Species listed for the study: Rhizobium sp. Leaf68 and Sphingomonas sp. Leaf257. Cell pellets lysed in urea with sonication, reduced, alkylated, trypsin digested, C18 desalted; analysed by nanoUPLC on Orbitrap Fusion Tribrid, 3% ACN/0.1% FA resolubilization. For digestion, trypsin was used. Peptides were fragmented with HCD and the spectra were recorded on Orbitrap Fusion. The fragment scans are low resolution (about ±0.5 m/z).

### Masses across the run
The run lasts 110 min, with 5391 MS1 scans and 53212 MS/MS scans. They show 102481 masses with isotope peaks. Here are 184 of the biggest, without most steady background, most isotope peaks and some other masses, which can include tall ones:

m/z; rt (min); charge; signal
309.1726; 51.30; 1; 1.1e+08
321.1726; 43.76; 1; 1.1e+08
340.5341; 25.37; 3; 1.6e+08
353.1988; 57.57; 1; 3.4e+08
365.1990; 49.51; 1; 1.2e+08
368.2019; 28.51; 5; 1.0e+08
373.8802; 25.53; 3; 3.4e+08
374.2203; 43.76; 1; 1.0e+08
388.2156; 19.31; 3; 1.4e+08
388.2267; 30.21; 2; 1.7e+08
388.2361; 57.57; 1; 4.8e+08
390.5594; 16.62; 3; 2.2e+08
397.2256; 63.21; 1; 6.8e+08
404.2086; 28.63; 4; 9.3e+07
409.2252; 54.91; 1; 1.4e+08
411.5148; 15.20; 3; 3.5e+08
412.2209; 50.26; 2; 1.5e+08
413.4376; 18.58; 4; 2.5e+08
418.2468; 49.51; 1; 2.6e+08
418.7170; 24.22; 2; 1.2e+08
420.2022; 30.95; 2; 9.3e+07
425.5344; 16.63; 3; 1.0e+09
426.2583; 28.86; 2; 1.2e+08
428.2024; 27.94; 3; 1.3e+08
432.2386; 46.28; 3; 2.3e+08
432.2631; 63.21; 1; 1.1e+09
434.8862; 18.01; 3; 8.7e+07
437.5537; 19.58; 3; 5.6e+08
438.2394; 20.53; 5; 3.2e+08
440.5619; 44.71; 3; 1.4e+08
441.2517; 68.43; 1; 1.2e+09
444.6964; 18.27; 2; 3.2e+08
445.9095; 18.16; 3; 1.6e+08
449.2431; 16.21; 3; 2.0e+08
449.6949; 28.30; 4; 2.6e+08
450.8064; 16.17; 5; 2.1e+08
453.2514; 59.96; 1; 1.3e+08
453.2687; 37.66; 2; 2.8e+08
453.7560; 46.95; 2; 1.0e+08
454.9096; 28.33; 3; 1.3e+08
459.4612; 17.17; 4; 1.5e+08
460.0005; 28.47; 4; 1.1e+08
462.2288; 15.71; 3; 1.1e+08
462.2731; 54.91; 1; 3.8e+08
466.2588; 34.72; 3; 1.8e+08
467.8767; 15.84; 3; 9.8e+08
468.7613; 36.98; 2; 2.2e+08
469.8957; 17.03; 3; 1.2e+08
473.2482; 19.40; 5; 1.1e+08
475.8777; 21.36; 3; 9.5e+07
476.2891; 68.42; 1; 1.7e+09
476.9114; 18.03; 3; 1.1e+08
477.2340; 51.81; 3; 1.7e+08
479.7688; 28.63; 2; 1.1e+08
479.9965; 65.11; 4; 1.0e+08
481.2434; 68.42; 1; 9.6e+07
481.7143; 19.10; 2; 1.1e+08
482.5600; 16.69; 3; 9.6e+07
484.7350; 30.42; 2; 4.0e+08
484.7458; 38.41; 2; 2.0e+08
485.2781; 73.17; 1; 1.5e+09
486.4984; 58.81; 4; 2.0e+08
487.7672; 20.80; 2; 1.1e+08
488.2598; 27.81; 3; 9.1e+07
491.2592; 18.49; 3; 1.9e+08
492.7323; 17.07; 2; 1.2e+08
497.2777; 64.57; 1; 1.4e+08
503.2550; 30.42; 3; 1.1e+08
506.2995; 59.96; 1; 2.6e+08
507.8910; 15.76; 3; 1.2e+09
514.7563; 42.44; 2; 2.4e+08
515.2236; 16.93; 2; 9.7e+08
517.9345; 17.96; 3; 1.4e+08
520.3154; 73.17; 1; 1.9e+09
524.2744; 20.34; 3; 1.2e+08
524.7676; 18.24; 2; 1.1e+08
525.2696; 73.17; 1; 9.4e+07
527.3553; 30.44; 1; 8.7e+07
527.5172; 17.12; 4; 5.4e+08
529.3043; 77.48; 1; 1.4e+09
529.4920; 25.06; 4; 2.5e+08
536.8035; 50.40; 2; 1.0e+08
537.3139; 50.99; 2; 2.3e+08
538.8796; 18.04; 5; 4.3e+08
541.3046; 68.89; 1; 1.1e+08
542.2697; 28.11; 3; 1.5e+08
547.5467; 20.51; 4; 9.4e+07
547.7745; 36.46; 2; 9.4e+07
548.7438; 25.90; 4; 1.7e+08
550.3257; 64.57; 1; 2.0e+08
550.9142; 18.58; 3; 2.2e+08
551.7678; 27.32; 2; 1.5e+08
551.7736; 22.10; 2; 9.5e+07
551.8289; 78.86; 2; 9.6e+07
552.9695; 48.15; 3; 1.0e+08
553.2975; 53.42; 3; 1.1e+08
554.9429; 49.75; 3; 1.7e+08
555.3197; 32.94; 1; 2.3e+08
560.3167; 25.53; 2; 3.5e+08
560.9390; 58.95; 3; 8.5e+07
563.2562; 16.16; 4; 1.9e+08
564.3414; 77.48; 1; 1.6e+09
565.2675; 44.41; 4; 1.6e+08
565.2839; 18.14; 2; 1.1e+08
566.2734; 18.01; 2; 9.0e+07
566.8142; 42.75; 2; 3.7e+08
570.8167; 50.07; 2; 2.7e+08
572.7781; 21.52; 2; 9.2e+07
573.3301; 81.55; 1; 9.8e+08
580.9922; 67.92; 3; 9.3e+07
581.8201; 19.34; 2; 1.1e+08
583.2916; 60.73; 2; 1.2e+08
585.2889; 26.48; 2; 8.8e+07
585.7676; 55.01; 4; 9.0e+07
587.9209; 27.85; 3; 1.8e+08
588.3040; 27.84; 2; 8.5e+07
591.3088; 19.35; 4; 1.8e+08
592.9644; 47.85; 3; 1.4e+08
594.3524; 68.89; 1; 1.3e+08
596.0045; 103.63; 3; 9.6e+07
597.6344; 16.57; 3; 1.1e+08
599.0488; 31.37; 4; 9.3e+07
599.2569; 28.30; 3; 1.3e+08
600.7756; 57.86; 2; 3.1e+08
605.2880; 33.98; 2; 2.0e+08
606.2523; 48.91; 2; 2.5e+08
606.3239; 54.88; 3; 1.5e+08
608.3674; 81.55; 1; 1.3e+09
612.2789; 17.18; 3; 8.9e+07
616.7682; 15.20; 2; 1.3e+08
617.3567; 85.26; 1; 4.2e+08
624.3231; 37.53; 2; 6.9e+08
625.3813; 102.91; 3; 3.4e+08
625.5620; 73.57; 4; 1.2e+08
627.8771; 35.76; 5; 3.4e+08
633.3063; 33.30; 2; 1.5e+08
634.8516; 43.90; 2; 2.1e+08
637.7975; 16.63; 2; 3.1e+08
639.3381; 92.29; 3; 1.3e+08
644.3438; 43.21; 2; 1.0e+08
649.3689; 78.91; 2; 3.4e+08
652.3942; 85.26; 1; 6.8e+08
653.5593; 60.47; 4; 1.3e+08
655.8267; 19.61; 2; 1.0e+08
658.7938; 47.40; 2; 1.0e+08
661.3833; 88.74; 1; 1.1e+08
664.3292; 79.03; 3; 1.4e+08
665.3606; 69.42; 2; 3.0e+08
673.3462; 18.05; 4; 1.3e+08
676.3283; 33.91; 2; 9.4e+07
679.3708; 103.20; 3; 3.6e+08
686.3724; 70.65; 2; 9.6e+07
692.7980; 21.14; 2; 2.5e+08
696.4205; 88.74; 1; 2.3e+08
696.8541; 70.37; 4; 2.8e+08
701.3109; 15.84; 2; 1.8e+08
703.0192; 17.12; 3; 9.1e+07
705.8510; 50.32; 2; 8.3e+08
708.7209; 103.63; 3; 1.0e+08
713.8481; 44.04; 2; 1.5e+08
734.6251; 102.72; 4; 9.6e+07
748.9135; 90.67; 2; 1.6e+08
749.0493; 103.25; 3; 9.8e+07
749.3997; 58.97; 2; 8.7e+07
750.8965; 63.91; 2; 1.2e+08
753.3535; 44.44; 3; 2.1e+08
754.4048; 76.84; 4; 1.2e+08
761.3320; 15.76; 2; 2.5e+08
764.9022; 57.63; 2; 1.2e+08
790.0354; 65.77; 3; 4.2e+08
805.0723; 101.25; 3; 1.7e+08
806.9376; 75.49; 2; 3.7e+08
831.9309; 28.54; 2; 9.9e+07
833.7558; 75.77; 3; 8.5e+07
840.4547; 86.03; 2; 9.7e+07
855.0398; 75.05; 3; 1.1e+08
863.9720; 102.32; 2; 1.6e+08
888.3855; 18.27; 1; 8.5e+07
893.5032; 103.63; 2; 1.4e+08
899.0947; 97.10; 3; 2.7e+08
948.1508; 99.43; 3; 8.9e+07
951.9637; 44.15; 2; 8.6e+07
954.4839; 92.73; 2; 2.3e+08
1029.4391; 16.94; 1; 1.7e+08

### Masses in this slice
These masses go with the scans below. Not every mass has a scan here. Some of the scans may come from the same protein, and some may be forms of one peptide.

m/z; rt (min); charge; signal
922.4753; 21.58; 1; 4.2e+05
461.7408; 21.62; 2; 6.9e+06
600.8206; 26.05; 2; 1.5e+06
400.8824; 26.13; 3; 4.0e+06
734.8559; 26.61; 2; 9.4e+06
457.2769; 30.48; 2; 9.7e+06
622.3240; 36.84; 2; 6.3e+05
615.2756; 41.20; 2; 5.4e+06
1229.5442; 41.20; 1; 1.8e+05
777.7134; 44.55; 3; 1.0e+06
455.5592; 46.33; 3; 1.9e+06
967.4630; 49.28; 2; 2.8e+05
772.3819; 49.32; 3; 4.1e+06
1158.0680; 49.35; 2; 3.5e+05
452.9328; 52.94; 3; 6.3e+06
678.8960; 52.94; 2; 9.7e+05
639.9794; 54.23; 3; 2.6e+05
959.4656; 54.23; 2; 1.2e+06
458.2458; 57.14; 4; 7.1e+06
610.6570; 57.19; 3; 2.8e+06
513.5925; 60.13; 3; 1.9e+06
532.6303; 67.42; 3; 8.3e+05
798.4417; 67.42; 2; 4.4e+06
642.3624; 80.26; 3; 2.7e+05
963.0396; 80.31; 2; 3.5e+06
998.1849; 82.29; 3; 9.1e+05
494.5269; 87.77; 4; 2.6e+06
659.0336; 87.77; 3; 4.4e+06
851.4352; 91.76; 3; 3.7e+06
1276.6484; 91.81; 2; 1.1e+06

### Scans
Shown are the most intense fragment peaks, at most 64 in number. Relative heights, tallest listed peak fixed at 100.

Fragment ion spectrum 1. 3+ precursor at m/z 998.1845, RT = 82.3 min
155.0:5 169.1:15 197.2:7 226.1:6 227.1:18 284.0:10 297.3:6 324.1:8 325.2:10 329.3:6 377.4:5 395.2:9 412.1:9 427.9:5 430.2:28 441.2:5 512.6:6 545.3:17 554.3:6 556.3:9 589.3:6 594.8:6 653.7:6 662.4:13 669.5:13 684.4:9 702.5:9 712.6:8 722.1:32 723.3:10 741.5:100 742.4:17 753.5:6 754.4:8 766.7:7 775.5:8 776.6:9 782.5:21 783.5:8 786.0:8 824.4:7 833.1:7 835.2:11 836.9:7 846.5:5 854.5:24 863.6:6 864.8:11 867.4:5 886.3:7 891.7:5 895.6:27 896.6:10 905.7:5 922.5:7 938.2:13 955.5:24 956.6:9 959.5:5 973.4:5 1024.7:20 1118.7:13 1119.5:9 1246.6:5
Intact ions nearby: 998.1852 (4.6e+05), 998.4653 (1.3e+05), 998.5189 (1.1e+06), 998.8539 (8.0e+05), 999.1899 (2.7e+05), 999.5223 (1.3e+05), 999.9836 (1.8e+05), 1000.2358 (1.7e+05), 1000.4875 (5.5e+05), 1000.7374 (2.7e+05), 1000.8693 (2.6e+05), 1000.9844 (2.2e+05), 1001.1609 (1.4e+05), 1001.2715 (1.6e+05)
Annotated peaks: 329.3 is y3, 430.2 is y4, 545.3 is y5, 741.5 is y7, 854.5 is y8, 427.9 is y8²⁺, 955.5 is y9, 1118.7 is y10, 1246.6 is y12, 722.1 is y14²⁺, 835.2 is y16²⁺, 863.6 is y17²⁺, 441.2 is b4, 556.3 is b5, 669.5 is b6, 782.5 is b7, 895.6 is b8, 1024.7 is b9, 824.4 is b15²⁺, 938.2 is b18²⁺, 742.4 is y7 iso1, 783.5 is b7 iso1, 896.6 is b8 iso1, 956.6 is y9 iso1, 1119.5 is y10 iso1
Suggested sequence: VGQRDILLEDQGPEPVGAYTLPVDTGPR (near certain, 99%)

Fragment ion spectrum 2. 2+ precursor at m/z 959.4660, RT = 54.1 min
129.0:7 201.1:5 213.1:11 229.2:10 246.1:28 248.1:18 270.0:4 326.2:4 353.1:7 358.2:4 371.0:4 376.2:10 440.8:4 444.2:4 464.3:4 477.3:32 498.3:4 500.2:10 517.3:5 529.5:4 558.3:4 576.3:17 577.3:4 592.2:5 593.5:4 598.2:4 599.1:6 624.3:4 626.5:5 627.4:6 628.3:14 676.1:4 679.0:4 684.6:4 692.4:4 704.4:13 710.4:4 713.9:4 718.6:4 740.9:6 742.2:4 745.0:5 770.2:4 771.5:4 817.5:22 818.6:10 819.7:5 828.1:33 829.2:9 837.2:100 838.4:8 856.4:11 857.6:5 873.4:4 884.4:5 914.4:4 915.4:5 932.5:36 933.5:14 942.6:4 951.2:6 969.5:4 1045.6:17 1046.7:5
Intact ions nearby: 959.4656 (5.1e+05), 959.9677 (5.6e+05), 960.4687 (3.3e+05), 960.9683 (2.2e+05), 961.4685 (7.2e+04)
Annotated peaks: 248.1 is y2, 376.2 is y3, 477.3 is y4, 576.3 is y5, 704.4 is y6, 817.5 is y7, 932.5 is y8, 1045.6 is y9, 837.2 is y15²⁺, 246.1 is b2, 873.4 is b8, 129.0 is y1-H2O, 358.2 is y3-H2O, 558.3 is y5-H2O, 915.4 is y8-NH3, 828.1 is y15-H2O²⁺, 229.2 is b2-NH3, 326.2 is b3-NH3, 498.3 is b5-NH3, 598.2 is b6-H2O, 856.4 is b8-NH3, 969.5 is b9-NH3, 577.3 is y5 iso1, 818.6 is y7 iso1, 857.6 is b8-NH3 iso1, 933.5 is y8 iso1, 1046.7 is y9 iso1
Suggested sequence: MNPDGTEQIDLQVTQTK (near certain, 99%)

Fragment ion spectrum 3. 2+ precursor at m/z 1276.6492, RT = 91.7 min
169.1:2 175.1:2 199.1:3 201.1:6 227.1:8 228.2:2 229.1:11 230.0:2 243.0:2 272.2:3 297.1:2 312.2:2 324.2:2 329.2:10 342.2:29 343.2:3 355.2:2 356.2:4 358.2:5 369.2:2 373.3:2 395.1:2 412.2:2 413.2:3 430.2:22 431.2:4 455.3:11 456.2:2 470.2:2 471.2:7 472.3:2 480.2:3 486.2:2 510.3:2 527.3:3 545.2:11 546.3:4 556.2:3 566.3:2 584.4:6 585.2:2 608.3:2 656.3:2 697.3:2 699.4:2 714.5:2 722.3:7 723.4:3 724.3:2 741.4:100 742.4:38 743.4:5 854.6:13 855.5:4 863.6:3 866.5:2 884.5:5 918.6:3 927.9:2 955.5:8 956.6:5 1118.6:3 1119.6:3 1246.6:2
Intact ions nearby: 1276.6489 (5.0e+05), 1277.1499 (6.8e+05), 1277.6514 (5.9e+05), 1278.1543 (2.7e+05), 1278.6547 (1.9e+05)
Compared with scan 1, this peptide measures about 440.25 Da lighter. The peaks in common include scan 1's y3, y4, y5, y7, y9 and y10. Shifted by that mass: scan 1's b6 to 229.1 (b2 here), b7 to 342.2 (b3 here), b8 to 455.3 (b4 here), b9 to 584.4 (b5 here).
Annotated peaks: 175.1 is y1, 272.2 is y2, 329.2 is y3, 430.2 is y4, 545.2 is y5, 741.4 is y7, 955.5 is y9, 1118.6 is y10, 229.1 is b2, 342.2 is b3, 455.3 is b4, 584.4 is b5, 699.4 is b6, 884.5 is b8, 412.2 is y4-H2O, 413.2 is y4-NH3, 527.3 is y5-H2O, 324.2 is b3-H2O, 566.3 is b5-H2O, 866.5 is b8-H2O, 201.1 is a2, 556.2 is a5, 854.6 is y8 or y17-H2O²⁺, 431.2 is y4 iso1, 456.2 is b4 iso1, 546.3 is y5 iso1, 585.2 is b5 iso1, 742.4 is y7 iso1, 956.6 is y9 iso1, 1119.6 is y10 iso1
Suggested sequence: DILLEDQGPEPVGAYTLPVDTGPR (near certain, 99%)

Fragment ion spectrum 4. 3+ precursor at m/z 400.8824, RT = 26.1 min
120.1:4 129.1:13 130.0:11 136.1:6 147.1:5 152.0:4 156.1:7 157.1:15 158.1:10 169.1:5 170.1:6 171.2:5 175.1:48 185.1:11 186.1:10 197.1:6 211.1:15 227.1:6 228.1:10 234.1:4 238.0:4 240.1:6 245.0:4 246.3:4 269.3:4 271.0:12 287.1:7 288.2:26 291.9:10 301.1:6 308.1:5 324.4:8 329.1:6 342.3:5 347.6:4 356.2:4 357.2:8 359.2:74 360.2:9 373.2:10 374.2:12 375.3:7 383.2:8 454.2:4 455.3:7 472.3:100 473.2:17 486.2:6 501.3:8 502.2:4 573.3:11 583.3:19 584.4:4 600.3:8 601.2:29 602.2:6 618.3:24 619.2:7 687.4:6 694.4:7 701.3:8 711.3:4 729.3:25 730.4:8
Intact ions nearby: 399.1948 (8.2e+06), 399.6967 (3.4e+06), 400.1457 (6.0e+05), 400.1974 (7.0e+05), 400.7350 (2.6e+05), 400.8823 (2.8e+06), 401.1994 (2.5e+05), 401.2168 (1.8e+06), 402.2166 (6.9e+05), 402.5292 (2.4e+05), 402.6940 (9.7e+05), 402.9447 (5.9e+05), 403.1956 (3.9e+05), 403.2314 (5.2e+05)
Annotated peaks: 175.1 is y1, 288.2 is y2, 359.2 is y3, 472.3 is y4, 600.3 is y5, 228.1 is b2, 357.2 is b3, 601.2 is b5, 157.1 is y1-H2O, 211.1 is b2-NH3, 329.1 is a3, 729.3 is b6 or y6, 360.2 is y3 iso1, 473.2 is y4 iso1, 602.2 is b5 iso1
Suggested sequence: AREDEQLAIR (near certain, 99%)

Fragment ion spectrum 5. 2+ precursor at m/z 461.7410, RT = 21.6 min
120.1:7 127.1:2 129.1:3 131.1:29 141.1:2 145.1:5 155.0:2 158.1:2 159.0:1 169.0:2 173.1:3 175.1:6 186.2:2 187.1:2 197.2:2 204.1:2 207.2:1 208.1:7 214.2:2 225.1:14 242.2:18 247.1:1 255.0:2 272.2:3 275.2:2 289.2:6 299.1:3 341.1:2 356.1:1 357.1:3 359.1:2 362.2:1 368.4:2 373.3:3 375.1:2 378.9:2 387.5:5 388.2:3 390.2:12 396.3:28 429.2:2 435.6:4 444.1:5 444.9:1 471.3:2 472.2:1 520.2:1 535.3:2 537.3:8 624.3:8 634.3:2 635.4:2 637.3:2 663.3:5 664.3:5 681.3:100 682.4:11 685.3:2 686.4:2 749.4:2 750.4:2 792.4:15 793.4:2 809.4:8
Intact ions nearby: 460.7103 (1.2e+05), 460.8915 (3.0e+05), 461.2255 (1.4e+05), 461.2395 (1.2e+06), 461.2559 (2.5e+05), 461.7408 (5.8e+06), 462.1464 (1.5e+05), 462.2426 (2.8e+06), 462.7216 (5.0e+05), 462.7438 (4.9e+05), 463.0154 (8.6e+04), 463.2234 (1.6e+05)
Annotated peaks: 175.1 is y1, 289.2 is y2, 390.2 is y3, 537.3 is y4, 624.3 is y5, 681.3 is y6, 809.4 is y7, 242.2 is b2, 299.1 is b3, 158.1 is y1-NH3, 272.2 is y2-NH3, 373.3 is y3-NH3, 663.3 is y6-H2O, 792.4 is y7-NH3, 396.3 is y7-H2O²⁺, 225.1 is b2-NH3, 214.2 is a2, 120.1 is immonium F, 682.4 is y6 iso1, 793.4 is y7-NH3 iso1
Suggested sequence: LQGSFTNR (near certain, 99%)

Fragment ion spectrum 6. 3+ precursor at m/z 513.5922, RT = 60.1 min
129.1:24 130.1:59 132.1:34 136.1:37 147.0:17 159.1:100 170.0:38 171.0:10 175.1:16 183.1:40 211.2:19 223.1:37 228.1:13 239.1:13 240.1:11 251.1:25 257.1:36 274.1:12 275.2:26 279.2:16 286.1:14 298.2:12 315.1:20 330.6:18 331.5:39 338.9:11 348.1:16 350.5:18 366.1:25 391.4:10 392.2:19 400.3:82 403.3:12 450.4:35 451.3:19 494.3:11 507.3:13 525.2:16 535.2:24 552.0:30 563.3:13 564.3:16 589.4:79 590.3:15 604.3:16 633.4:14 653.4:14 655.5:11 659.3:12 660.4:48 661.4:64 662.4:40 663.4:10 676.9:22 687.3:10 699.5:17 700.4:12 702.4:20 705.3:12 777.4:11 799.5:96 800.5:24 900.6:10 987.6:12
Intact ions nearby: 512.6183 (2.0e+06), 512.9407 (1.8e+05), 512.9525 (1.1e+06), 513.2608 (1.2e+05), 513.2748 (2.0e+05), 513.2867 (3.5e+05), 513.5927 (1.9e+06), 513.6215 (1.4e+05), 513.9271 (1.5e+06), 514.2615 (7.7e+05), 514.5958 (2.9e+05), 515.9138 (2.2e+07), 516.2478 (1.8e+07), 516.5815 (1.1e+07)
Annotated peaks: 147.0 is y1, 275.2 is y2, 403.3 is y3, 589.4 is y4, 702.4 is y5, 799.5 is y6, 400.3 is y6²⁺, 900.6 is y7, 987.6 is y8, 494.3 is y8²⁺, 552.0 is y9²⁺, 676.9 is y11²⁺, 274.1 is b2, 136.1 is immonium Y, 159.1 is immonium W, 590.3 is y4 iso1, 800.5 is y6 iso1
Suggested sequence: WSYDSTPIWQKK (near certain, 99%)

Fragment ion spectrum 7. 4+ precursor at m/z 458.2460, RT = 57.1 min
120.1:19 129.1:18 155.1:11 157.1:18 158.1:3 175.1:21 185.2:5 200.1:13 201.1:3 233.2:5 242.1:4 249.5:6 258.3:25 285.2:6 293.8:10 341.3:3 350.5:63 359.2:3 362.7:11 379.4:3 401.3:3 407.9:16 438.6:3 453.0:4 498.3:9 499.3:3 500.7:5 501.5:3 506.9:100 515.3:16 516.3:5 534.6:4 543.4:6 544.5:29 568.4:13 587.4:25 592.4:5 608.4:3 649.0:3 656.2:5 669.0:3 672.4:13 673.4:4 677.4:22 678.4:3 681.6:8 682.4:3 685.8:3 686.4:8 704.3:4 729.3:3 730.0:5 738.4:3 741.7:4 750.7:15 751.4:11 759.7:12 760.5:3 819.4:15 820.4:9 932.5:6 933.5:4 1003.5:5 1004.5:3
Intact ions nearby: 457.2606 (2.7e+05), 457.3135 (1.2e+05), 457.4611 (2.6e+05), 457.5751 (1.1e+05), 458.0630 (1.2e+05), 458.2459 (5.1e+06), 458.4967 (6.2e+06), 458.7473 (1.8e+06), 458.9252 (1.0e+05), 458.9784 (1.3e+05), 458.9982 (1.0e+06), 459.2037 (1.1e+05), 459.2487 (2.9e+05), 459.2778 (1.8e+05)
Annotated peaks: 175.1 is y1, 515.3 is y4, 258.3 is y4²⁺, 293.8 is y5²⁺, 350.5 is y6²⁺, 407.9 is y7²⁺, 543.4 is y9²⁺, 362.7 is y9³⁺, 685.8 is y12²⁺, 759.7 is y13²⁺, 506.9 is y13³⁺, 544.5 is y14³⁺, 587.4 is y16³⁺, 129.1 is b2, 200.1 is b3, 498.3 is y4-NH3, 819.4 is b16-H2O²⁺, 157.1 is y1-H2O or b4²⁺, 568.4 is y5-H2O or y15³⁺, 750.7 is b15²⁺ or y13-H2O²⁺, 120.1 is immonium F, 516.3 is y4 iso1
Suggested sequence: AGAIFGIDRDDLAPSRR (near certain, 99%)

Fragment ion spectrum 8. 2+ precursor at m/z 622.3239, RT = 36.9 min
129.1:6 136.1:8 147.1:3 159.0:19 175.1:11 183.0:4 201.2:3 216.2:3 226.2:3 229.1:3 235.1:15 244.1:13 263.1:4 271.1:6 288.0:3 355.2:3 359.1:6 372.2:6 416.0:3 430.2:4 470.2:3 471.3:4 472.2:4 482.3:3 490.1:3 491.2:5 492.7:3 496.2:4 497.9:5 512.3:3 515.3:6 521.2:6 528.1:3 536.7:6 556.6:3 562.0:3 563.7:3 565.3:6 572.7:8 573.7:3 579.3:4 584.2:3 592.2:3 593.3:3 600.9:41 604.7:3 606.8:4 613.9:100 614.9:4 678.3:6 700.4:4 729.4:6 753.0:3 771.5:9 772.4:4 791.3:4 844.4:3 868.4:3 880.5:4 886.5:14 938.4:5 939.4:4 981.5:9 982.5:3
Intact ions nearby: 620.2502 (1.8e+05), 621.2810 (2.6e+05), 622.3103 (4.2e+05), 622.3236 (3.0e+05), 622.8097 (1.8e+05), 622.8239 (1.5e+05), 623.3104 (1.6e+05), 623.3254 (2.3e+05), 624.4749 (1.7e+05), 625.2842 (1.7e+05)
Relative to scan 4, the neutral mass is about 43.01 Da heavier. Recurring here: scan 4's y1, y3 and y4.
Annotated peaks: 175.1 is y1, 359.1 is y3, 472.2 is y4, 729.4 is y6, 844.4 is y7, 515.3 is b4, 868.4 is b7-NH3, 938.4 is b8-H2O, 372.2 is a3
Suggested sequence: [+43.0058]-AREDEQLAIR (likely, 80%)

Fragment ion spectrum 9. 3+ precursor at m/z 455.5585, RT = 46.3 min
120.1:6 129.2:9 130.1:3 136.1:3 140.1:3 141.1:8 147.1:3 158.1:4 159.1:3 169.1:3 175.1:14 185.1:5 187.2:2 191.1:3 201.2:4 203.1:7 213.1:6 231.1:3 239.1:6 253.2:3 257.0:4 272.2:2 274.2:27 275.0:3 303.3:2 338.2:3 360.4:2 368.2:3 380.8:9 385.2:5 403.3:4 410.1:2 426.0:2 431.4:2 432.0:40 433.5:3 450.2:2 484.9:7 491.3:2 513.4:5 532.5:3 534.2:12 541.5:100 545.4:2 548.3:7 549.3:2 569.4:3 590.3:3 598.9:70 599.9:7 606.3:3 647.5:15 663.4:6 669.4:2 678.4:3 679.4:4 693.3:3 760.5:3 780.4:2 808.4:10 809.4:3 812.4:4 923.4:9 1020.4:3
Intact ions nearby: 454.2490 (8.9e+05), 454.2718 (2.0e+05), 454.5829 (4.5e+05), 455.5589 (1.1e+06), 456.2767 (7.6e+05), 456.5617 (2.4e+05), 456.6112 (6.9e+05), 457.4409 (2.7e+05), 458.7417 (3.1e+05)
Annotated peaks: 175.1 is y1, 274.2 is y2, 403.3 is y3, 534.2 is y4, 812.4 is y6, 484.9 is y7²⁺, 541.5 is y8²⁺, 598.9 is y9²⁺, 647.5 is y10²⁺, 432.0 is y10³⁺, 169.1 is b2, 158.1 is y1-NH3, 385.2 is y3-H2O, 141.1 is a2, 136.1 is immonium Y
Suggested sequence: APDIRYDMEVR (near certain, 99%)

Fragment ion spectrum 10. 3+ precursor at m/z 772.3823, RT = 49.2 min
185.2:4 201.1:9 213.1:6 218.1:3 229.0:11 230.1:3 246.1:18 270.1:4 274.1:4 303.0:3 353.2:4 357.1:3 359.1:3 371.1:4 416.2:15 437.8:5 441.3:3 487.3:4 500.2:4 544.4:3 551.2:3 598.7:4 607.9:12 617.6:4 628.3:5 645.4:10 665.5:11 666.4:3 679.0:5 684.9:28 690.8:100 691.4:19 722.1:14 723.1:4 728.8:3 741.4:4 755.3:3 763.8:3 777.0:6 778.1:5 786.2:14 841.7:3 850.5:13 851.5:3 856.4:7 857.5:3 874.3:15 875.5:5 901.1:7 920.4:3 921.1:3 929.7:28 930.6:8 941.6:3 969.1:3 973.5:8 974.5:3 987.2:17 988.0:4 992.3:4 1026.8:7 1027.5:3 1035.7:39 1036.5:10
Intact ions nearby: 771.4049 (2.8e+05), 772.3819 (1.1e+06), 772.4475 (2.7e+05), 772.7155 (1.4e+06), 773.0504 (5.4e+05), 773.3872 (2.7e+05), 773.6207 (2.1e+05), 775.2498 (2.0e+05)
Compared with scan 2, this peptide measures about 397.21 Da heavier. Recurring here: that scan's b2. Moved by the same mass, divided by the ion's charge: that scan's y2 to 645.4 (y6 here), y4 to 874.3 (y8 here), y5 to 973.5 (y9 here), y15²⁺ to 1035.7 (y19²⁺ here).
Annotated peaks: 359.1 is y3, 416.2 is y4, 544.4 is y5, 645.4 is y6, 874.3 is y8, 973.5 is y9, 665.5 is y12²⁺, 722.1 is y13²⁺, 786.2 is y14²⁺, 850.5 is y15²⁺, 901.1 is y16²⁺, 929.7 is y17²⁺, 987.2 is y18²⁺, 1035.7 is y19²⁺, 690.8 is y19³⁺, 246.1 is b2, 229.0 is b2-NH3, 218.1 is a2, 607.9 is b11²⁺ or y11²⁺, 875.5 is y8 iso1, 974.5 is y9 iso1
Suggested sequence: MNPDGTEQIDLQVTQTKGPSR (near certain, 99%)

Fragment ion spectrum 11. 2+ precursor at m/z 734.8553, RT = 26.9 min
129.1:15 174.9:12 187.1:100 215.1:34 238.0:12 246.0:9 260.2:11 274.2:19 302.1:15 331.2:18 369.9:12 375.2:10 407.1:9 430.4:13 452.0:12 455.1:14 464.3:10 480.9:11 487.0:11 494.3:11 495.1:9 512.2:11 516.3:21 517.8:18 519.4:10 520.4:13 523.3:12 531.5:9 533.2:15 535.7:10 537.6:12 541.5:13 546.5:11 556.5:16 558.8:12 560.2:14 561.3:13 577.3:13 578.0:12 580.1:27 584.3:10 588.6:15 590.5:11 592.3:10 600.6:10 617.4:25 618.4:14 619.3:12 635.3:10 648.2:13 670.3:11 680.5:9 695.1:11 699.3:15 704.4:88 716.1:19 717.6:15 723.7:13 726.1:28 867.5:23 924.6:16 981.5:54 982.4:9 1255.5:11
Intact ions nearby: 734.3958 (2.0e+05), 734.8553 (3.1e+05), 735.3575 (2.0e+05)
Annotated peaks: 331.2 is y3, 516.3 is y5, 617.4 is y6, 704.4 is y7, 867.5 is y8, 924.6 is y9, 981.5 is y10, 215.1 is b2, 302.1 is b3, 187.1 is a2, 274.2 is y2 or a3, 584.3 is y12²⁺ or b7-H2O, 726.1 is precursor-H2O²⁺, 982.4 is y10 iso1
Suggested sequence: TLSGEGGYSTGQGVR (near certain, 99%)

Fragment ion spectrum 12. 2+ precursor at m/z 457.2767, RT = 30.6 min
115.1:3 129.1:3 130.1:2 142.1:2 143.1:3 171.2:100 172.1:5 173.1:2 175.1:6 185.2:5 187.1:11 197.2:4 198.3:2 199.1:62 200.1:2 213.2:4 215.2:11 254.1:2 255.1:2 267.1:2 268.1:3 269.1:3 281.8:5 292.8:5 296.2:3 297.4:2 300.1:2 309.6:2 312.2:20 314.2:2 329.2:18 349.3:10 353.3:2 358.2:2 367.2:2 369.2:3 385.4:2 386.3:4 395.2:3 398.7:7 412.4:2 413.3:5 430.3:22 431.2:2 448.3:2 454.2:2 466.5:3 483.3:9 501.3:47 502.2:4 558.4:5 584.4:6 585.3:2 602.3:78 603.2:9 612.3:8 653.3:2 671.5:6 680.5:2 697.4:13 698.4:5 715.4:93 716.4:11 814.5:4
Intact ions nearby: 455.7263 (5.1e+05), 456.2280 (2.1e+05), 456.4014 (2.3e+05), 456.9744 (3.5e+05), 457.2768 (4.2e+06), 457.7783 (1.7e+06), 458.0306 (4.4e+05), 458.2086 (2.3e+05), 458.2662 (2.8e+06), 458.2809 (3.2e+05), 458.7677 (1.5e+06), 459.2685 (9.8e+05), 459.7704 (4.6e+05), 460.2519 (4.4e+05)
Annotated peaks: 175.1 is y1, 329.2 is y3, 430.3 is y4, 501.3 is y5, 602.3 is y6, 715.4 is y7, 814.5 is y8, 199.1 is b2, 312.2 is b3, 413.3 is b4, 215.2 is y2-NH3, 483.3 is y5-H2O, 584.4 is y6-H2O, 697.4 is y7-H2O, 349.3 is y7-H2O²⁺, 395.2 is b4-H2O, 171.2 is a2, 448.3 is precursor-H2O²⁺, 431.2 is y4 iso1, 502.2 is y5 iso1, 603.2 is y6 iso1, 716.4 is y7 iso1
Suggested sequence: VVLTATPGR (near certain, 99%)

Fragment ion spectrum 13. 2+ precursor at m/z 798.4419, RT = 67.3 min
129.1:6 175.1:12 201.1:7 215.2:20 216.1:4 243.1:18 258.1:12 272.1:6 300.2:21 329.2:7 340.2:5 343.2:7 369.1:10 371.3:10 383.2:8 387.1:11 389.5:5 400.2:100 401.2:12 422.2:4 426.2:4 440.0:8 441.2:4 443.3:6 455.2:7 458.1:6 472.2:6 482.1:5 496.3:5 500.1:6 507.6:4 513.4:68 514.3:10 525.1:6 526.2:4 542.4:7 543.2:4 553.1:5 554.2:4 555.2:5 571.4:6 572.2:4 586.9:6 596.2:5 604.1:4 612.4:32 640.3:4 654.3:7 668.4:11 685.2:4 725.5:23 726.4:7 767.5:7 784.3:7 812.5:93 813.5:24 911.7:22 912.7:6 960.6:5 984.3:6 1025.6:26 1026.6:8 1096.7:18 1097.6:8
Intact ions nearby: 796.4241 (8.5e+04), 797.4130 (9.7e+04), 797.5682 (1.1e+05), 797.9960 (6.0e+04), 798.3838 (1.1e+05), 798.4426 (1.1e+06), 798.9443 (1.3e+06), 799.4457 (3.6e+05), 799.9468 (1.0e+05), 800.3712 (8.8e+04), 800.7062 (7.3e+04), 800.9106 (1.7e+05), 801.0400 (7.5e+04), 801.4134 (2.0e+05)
Annotated peaks: 175.1 is y1, 400.2 is y3, 513.4 is y4, 612.4 is y5, 725.5 is y6, 812.5 is y7, 911.7 is y8, 1025.6 is y9, 1096.7 is y10, 243.1 is b2, 300.2 is b3, 371.3 is b4, 571.4 is b6, 685.2 is b7, 784.3 is b8, 383.2 is y3-NH3, 496.3 is y4-NH3, 482.1 is b5-H2O, 215.2 is a2, 272.1 is a3, 343.2 is a4, 472.2 is a5, 668.4 is b7-NH3 or y13-H2O²⁺, 401.2 is y3 iso1, 514.3 is y4 iso1, 726.4 is y6 iso1, 813.5 is y7 iso1, 912.7 is y8 iso1, 1026.6 is y9 iso1, 1097.6 is y10 iso1
Suggested sequence: IEGAEANVSLVLPQR (near certain, 99%)

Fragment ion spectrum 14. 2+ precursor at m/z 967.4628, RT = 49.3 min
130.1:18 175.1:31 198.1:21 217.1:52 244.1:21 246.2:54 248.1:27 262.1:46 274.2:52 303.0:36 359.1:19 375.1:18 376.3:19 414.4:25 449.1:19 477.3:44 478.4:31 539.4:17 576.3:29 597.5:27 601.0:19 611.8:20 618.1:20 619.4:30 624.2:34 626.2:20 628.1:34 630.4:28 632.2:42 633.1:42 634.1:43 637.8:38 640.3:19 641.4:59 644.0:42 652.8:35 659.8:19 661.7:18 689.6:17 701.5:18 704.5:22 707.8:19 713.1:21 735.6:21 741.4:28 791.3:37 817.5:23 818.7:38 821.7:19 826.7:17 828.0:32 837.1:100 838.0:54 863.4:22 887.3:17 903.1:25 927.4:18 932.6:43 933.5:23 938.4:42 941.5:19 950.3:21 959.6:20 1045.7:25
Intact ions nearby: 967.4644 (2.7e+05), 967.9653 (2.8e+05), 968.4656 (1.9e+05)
Against scan 2, the neutral mass is about 15.99 Da heavier. Shared peaks include scan 2's y3, y4, y5, y6, y7, y8, y9 and y15²⁺. Moved by the same mass: that scan's b2 to 262.1.
Annotated peaks: 248.1 is y2, 376.3 is y3, 477.3 is y4, 576.3 is y5, 704.5 is y6, 817.5 is y7, 932.6 is y8, 1045.7 is y9, 837.1 is y15²⁺, 262.1 is b2, 359.1 is b3, 632.2 is b6, 130.1 is y1-NH3, 244.1 is b2-H2O, 933.5 is y8 iso1
Suggested sequence: M[+15.9949]NPDGTEQIDLQVTQTK (near certain, 99%)

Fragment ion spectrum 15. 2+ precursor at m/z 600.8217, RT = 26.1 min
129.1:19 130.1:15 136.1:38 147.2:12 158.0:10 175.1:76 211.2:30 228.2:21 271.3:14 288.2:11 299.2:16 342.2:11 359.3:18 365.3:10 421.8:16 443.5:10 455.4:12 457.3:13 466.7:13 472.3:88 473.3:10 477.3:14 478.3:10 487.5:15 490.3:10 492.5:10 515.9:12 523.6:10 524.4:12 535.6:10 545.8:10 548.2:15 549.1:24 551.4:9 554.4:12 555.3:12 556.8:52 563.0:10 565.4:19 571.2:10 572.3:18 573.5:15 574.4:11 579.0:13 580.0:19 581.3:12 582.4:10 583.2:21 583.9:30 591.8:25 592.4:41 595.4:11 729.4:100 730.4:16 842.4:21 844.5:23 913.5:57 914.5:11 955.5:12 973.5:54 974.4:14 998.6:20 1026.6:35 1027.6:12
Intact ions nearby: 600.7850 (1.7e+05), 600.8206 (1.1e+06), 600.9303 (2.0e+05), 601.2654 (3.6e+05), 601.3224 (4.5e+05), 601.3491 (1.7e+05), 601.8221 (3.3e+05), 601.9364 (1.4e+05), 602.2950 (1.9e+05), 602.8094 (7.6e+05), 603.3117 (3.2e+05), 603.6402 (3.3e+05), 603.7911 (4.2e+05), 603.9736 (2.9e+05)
Same neutral mass as scan 4, in a different charge state and at about the same time. The peaks in common include that scan's b2, y1, y2, y3 and y4.
Annotated peaks: 175.1 is y1, 288.2 is y2, 359.3 is y3, 472.3 is y4, 729.4 is y6, 844.5 is y7, 973.5 is y8, 487.5 is y8²⁺, 565.4 is y9²⁺, 228.2 is b2, 842.4 is b7, 913.5 is b8, 1026.6 is b9, 955.5 is y8-H2O, 211.2 is b2-NH3, 583.2 is b5-H2O, 365.3 is y6²⁺ or b6²⁺, 455.4 is y4-NH3 or b4-NH3, 591.8 is precursor-H2O²⁺, 473.3 is y4 iso1, 730.4 is y6 iso1, 914.5 is b8 iso1, 974.4 is y8 iso1, 1027.6 is b9 iso1
Suggested sequence: AREDEQLAIR (near certain, 99%)

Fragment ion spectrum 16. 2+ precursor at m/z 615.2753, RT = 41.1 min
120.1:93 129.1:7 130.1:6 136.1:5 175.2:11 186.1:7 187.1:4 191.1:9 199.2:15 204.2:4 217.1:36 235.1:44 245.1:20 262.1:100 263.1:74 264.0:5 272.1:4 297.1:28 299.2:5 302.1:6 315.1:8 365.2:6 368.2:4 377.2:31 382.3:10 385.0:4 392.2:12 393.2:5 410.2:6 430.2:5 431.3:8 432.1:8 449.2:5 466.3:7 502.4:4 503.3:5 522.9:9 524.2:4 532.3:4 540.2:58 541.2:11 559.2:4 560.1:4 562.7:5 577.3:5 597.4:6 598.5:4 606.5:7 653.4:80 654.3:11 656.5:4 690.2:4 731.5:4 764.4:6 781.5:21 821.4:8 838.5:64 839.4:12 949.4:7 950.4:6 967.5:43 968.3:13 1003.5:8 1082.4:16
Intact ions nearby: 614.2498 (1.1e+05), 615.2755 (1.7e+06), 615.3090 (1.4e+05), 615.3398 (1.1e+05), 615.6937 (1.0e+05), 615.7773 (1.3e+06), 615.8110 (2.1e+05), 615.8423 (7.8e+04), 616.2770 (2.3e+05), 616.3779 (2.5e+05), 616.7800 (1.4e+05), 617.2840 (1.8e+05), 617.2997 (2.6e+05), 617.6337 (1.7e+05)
Annotated peaks: 175.2 is y1, 262.1 is y2, 377.2 is y3, 540.2 is y4, 653.4 is y5, 781.5 is y6, 838.5 is y7, 967.5 is y8, 1082.4 is y9, 392.2 is b3, 449.2 is b4, 577.3 is b5, 690.2 is b6, 764.4 is y6-NH3, 382.3 is y6-H2O²⁺, 821.4 is y7-NH3, 949.4 is y8-H2O, 431.3 is b4-H2O, 432.1 is b4-NH3, 559.2 is b5-H2O, 235.1 is a2, 245.1 is b2-H2O or y2-NH3, 136.1 is immonium Y, 541.2 is y4 iso1, 654.3 is y5 iso1, 839.4 is y7 iso1, 968.3 is y8 iso1
Suggested sequence: FDEGQLYDSR (near certain, 99%)

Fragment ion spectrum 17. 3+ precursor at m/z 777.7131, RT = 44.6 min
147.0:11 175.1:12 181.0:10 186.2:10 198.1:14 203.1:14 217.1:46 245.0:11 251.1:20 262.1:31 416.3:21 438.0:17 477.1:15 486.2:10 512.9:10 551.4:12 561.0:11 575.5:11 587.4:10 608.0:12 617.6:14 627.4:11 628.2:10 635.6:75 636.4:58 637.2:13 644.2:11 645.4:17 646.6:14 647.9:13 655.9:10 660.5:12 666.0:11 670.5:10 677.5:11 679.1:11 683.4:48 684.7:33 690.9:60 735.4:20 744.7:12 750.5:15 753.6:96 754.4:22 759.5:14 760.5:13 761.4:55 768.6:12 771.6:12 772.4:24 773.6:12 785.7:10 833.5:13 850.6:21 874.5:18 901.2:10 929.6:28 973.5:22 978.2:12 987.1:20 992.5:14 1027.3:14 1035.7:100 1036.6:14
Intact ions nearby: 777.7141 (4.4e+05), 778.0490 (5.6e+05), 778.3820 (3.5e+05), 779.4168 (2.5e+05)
Relative to scan 10, the neutral mass is about 15.99 Da heavier. The peaks in common include that scan's y4, y6, y8, y9, y15²⁺, y16²⁺, y17²⁺ and y19³⁺.
Annotated peaks: 175.1 is y1, 416.3 is y4, 645.4 is y6, 874.5 is y8, 973.5 is y9, 551.4 is y10²⁺, 608.0 is y11²⁺, 850.6 is y15²⁺, 901.2 is y16²⁺, 929.6 is y17²⁺, 690.9 is y19³⁺, 761.4 is b7, 627.4 is y6-H2O, 262.1 is b2 or y2, 978.2 is b18-H2O²⁺ or y18-H2O²⁺, 987.1 is b18²⁺ or y18²⁺, 1035.7 is y19²⁺ or b19²⁺
Suggested sequence: M[+15.9949]NPDGTEQIDLQVTQTKGPSR (near certain, 99%)

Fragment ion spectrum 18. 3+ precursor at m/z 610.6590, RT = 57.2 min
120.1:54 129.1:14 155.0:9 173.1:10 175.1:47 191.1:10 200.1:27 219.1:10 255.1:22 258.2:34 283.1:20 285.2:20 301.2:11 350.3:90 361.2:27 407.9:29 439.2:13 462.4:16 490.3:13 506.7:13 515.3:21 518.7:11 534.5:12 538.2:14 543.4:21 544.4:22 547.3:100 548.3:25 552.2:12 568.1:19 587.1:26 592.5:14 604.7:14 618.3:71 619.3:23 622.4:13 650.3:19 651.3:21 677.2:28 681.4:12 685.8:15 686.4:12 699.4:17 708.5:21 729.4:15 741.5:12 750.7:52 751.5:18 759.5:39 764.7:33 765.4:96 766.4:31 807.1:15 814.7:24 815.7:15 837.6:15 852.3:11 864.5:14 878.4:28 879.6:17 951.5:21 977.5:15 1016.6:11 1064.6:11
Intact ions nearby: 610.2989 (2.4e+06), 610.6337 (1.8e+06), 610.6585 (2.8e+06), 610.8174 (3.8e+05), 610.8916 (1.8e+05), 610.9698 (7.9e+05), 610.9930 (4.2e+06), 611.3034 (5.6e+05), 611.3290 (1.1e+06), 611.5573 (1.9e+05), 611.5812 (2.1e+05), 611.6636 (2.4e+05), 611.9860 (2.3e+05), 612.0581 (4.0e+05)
Same neutral mass as scan 7, at another charge and at about the same time. Shared peaks include scan 7's y1, y4, y4²⁺, y6²⁺, y7²⁺, y9²⁺, y12²⁺ and y13²⁺.
Annotated peaks: 175.1 is y1, 515.3 is y4, 258.2 is y4²⁺, 699.4 is y6, 350.3 is y6²⁺, 407.9 is y7²⁺, 543.4 is y9²⁺, 685.8 is y12²⁺, 759.5 is y13²⁺, 129.1 is b2, 200.1 is b3, 1016.6 is b10, 750.7 is b15²⁺, 681.4 is y6-H2O, 741.5 is b15-H2O²⁺, 604.7 is precursor-H2O³⁺, 120.1 is immonium F
Suggested sequence: AGAIFGIDRDDLAPSRR (near certain, 99%)

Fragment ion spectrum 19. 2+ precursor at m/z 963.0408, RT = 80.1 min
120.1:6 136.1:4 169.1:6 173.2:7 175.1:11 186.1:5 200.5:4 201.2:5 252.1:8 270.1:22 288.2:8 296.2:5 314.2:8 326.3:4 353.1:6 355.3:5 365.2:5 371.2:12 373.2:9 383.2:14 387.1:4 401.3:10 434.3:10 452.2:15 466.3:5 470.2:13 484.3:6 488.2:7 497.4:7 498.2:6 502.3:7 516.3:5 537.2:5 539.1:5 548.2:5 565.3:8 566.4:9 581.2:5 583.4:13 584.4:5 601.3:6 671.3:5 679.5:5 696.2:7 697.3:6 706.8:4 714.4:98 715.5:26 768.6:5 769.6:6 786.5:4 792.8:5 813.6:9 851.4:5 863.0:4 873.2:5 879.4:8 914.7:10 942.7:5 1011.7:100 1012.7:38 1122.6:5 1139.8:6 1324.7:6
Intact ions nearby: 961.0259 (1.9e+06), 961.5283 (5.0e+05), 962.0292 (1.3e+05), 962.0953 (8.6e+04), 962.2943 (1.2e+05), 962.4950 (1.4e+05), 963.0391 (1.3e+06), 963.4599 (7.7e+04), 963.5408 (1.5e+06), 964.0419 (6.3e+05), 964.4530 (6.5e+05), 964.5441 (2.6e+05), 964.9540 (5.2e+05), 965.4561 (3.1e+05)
Annotated peaks: 175.1 is y1, 516.3 is y4, 714.4 is y6, 813.6 is y7, 1011.7 is y9, 1139.8 is y10, 1324.7 is y12, 863.0 is y16²⁺, 201.2 is b2, 502.3 is b5, 601.3 is b6, 786.5 is b8, 1122.6 is y10-NH3, 484.3 is b5-H2O, 583.4 is b6-H2O, 768.6 is b8-H2O, 173.2 is a2, 373.2 is a4, 270.1 is b3-H2O or y2-H2O, 288.2 is b3 or y2, 383.2 is b4-H2O or y3-H2O, 401.3 is b4 or y3, 914.7 is y8 or b9, 584.4 is b6-H2O iso1, 1012.7 is y9 iso1
Suggested sequence: LSSITVNAQPTVPTDLIR (near certain, 98%)

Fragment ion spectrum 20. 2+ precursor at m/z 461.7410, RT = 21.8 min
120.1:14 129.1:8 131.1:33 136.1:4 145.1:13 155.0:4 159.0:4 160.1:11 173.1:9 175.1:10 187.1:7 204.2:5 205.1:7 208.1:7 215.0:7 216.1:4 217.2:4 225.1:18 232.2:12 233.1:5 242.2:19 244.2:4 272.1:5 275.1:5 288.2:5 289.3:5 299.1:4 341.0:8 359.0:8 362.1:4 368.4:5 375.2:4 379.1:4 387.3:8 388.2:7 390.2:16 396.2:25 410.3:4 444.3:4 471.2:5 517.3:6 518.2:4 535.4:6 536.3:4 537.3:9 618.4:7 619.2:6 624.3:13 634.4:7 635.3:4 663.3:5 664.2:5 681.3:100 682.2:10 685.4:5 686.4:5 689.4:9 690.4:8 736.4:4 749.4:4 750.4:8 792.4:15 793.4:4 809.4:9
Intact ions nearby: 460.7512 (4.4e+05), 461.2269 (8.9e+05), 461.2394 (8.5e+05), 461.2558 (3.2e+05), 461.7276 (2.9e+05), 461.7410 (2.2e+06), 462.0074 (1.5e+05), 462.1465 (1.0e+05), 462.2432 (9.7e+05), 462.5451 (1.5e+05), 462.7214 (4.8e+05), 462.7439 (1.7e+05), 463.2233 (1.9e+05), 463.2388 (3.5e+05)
Same precursor as scan 5 and at about the same time. The peaks in common include that scan's b2, b3, y1, y3, y4, y5, y6 and y7.
Annotated peaks: 175.1 is y1, 390.2 is y3, 537.3 is y4, 624.3 is y5, 681.3 is y6, 809.4 is y7, 242.2 is b2, 299.1 is b3, 634.4 is b6, 272.1 is y2-NH3, 663.3 is y6-H2O, 792.4 is y7-NH3, 396.2 is y7-H2O²⁺, 225.1 is b2-NH3, 120.1 is immonium F, 635.3 is b6 iso1, 682.2 is y6 iso1, 793.4 is y7-NH3 iso1
Suggested sequence: LQGSFTNR (near certain, 99%)

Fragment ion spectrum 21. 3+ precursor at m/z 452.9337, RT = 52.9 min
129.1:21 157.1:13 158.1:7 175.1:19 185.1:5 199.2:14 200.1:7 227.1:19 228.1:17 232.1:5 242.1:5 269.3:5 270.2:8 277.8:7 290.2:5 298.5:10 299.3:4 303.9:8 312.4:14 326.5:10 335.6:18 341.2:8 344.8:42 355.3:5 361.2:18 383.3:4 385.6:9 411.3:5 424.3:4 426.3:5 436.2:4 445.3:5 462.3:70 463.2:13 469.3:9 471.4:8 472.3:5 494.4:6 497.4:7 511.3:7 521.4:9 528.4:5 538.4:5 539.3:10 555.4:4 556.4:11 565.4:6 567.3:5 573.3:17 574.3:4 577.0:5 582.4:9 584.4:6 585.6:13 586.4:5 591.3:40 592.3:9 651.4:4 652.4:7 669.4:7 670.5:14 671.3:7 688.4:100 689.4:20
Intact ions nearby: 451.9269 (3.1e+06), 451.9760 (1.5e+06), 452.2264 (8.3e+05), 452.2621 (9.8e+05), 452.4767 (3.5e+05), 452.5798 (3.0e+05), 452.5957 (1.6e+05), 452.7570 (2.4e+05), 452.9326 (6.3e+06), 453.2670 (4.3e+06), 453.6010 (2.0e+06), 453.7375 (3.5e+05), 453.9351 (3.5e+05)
Annotated peaks: 175.1 is y1, 361.2 is y3, 462.3 is y4, 591.3 is y5, 688.4 is y6, 344.8 is y6²⁺, 242.1 is b2, 355.3 is b3, 469.3 is b4, 582.4 is b5, 669.4 is b6, 157.1 is y1-H2O, 573.3 is y5-H2O, 565.4 is b5-NH3, 463.2 is y4 iso1, 592.3 is y5 iso1, 689.4 is y6 iso1
Suggested sequence: LKLNLSPETSVR (near certain, 98%)

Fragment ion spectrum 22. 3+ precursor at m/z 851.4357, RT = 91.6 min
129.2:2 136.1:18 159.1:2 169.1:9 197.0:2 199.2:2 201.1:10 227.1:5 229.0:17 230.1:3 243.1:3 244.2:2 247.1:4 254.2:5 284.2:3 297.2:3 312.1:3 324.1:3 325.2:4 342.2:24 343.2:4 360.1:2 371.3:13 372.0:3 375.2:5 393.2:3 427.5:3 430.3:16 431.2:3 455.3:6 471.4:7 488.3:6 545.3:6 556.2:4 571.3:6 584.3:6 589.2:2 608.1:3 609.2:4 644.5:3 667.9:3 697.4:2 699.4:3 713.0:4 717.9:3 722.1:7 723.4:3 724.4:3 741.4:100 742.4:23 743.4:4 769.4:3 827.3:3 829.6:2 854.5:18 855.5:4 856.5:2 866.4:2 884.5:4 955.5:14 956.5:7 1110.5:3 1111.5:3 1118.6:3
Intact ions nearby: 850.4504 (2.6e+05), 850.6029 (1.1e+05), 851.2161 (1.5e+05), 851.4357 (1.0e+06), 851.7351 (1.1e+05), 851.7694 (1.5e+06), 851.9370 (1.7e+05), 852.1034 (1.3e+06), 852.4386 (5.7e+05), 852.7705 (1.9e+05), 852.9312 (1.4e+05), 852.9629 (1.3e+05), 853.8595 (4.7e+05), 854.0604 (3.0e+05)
The same neutral mass as scan 3, in a different charge state and at about the same time. The peaks in common include scan 3's b5, b6, b8, y4, y5, y7, y9 and y10.
Annotated peaks: 430.3 is y4, 545.3 is y5, 644.5 is y6, 741.4 is y7, 371.3 is y7²⁺, 854.5 is y8, 955.5 is y9, 1118.6 is y10, 229.0 is b2, 342.2 is b3, 455.3 is b4, 584.3 is b5, 699.4 is b6, 884.5 is b8, 1110.5 is b10, 717.9 is b14²⁺, 254.2 is y2-H2O, 312.1 is y3-NH3, 723.4 is y7-H2O, 724.4 is y7-NH3, 201.1 is a2, 136.1 is immonium Y, 431.2 is y4 iso1, 742.4 is y7 iso1, 855.5 is y8 iso1, 956.5 is y9 iso1, 1111.5 is b10 iso1
Suggested sequence: DILLEDQGPEPVGAYTLPVDTGPR (near certain, 99%)

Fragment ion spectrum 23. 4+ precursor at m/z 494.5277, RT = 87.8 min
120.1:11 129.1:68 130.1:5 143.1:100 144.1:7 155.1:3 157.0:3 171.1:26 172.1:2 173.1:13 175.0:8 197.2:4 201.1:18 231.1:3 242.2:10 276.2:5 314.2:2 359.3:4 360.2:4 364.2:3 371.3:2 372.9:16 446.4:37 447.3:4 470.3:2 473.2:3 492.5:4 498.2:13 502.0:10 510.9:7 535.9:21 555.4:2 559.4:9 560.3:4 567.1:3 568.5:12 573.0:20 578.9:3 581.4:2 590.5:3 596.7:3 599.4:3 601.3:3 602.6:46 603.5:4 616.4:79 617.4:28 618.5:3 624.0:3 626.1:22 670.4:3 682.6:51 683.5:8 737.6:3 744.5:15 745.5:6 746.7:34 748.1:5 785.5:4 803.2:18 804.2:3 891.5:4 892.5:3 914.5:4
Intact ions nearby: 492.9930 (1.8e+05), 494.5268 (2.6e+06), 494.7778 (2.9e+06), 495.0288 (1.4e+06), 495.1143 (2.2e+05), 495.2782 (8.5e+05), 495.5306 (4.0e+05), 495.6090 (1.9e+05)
Annotated peaks: 359.3 is y3, 446.4 is y4, 559.4 is y5, 616.4 is y6, 744.5 is y7, 372.9 is y7²⁺, 891.5 is y8, 568.5 is y10²⁺, 626.1 is y11²⁺, 682.6 is y12²⁺, 746.7 is y13²⁺, 498.2 is y13³⁺, 803.2 is y14²⁺, 535.9 is y14³⁺, 602.6 is y16³⁺, 171.1 is b2, 242.2 is b3, 371.3 is b4, 599.4 is y6-NH3, 502.0 is y9-H2O²⁺, 143.1 is a2, 120.1 is immonium F, 447.3 is y4 iso1, 560.3 is y5 iso1, 617.4 is y6 iso1, 745.5 is y7 iso1, 892.5 is y8 iso1
Suggested sequence: GLAELKLDDEFKGLSALR (near certain, 99%)

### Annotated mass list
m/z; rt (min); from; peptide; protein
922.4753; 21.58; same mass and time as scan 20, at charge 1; LQGSFTNR; BamA/TamA family outer membrane protein (A0ABU5LQK2)
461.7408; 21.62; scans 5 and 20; LQGSFTNR; BamA/TamA family outer membrane protein (A0ABU5LQK2)
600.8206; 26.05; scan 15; AREDEQLAIR; BamA/TamA family outer membrane protein (A0ABU5LQK2)
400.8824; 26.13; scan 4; AREDEQLAIR; BamA/TamA family outer membrane protein (A0ABU5LQK2)
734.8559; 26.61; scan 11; TLSGEGGYSTGQGVR; BamA/TamA family outer membrane protein (A0ABU5LQK2)
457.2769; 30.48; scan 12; VVLTATPGR; BamA/TamA family outer membrane protein (A0ABU5LQK2)
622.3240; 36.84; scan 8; [+43.0058]-AREDEQLAIR (uncertain); BamA/TamA family outer membrane protein (A0ABU5LQK2), if the peptide is right
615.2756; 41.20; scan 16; FDEGQLYDSR; BamA/TamA family outer membrane protein (A0ABU5LQK2)
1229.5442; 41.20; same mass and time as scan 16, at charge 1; FDEGQLYDSR; BamA/TamA family outer membrane protein (A0ABU5LQK2)
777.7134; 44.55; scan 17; M[+15.9949]NPDGTEQIDLQVTQTKGPSR; a variant or close relative of BamA/TamA family outer membrane protein (A0ABU5LQK2)
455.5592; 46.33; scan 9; APDIRYDMEVR; BamA/TamA family outer membrane protein (A0ABU5LQK2)
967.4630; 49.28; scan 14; M[+15.9949]NPDGTEQIDLQVTQTK; BamA/TamA family outer membrane protein (A0ABU5LQK2)
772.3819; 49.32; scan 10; MNPDGTEQIDLQVTQTKGPSR; a variant or close relative of BamA/TamA family outer membrane protein (A0ABU5LQK2)
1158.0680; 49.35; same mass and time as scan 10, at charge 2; MNPDGTEQIDLQVTQTKGPSR; a variant or close relative of BamA/TamA family outer membrane protein (A0ABU5LQK2)
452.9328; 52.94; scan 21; LKLNLSPETSVR; BamA/TamA family outer membrane protein (A0ABU5LQK2)
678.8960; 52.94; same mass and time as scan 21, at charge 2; LKLNLSPETSVR; BamA/TamA family outer membrane protein (A0ABU5LQK2)
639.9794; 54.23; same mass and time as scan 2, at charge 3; MNPDGTEQIDLQVTQTK; BamA/TamA family outer membrane protein (A0ABU5LQK2)
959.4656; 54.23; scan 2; MNPDGTEQIDLQVTQTK; BamA/TamA family outer membrane protein (A0ABU5LQK2)
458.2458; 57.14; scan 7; AGAIFGIDRDDLAPSRR; BamA/TamA family outer membrane protein (A0ABU5LQK2)
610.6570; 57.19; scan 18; AGAIFGIDRDDLAPSRR; BamA/TamA family outer membrane protein (A0ABU5LQK2)
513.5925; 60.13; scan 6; WSYDSTPIWQKK; BamA/TamA family outer membrane protein (A0ABU5LQK2)
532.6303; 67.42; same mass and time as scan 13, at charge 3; IEGAEANVSLVLPQR; BamA/TamA family outer membrane protein (A0ABU5LQK2)
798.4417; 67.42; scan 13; IEGAEANVSLVLPQR; BamA/TamA family outer membrane protein (A0ABU5LQK2)
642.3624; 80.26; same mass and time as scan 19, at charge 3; LSSITVNAQPTVPTDLIR; BamA/TamA family outer membrane protein (A0ABU5LQK2)
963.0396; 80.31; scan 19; LSSITVNAQPTVPTDLIR; BamA/TamA family outer membrane protein (A0ABU5LQK2)
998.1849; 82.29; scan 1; VGQRDILLEDQGPEPVGAYTLPVDTGPR; BamA/TamA family outer membrane protein (A0ABU5LQK2)
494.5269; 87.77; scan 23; GLAELKLDDEFKGLSALR; BamA/TamA family outer membrane protein (A0ABU5LQK2)
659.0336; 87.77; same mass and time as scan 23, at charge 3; GLAELKLDDEFKGLSALR; BamA/TamA family outer membrane protein (A0ABU5LQK2)
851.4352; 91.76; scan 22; DILLEDQGPEPVGAYTLPVDTGPR; BamA/TamA family outer membrane protein (A0ABU5LQK2)
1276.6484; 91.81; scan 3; DILLEDQGPEPVGAYTLPVDTGPR; BamA/TamA family outer membrane protein (A0ABU5LQK2)

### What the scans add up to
- Scans 1, 2, 3, 4, 5, 6, 7, 9, 10, 11, 12, 13, 14, 15, 16, 17, 18, 19, 20, 21, 22 and 23: 16 peptides of BamA/TamA family outer membrane protein (N4G62_08230, A0ABU5LQK2, Sphingomonas sanguinis) or of its close relatives. Scan 8 may belong here too.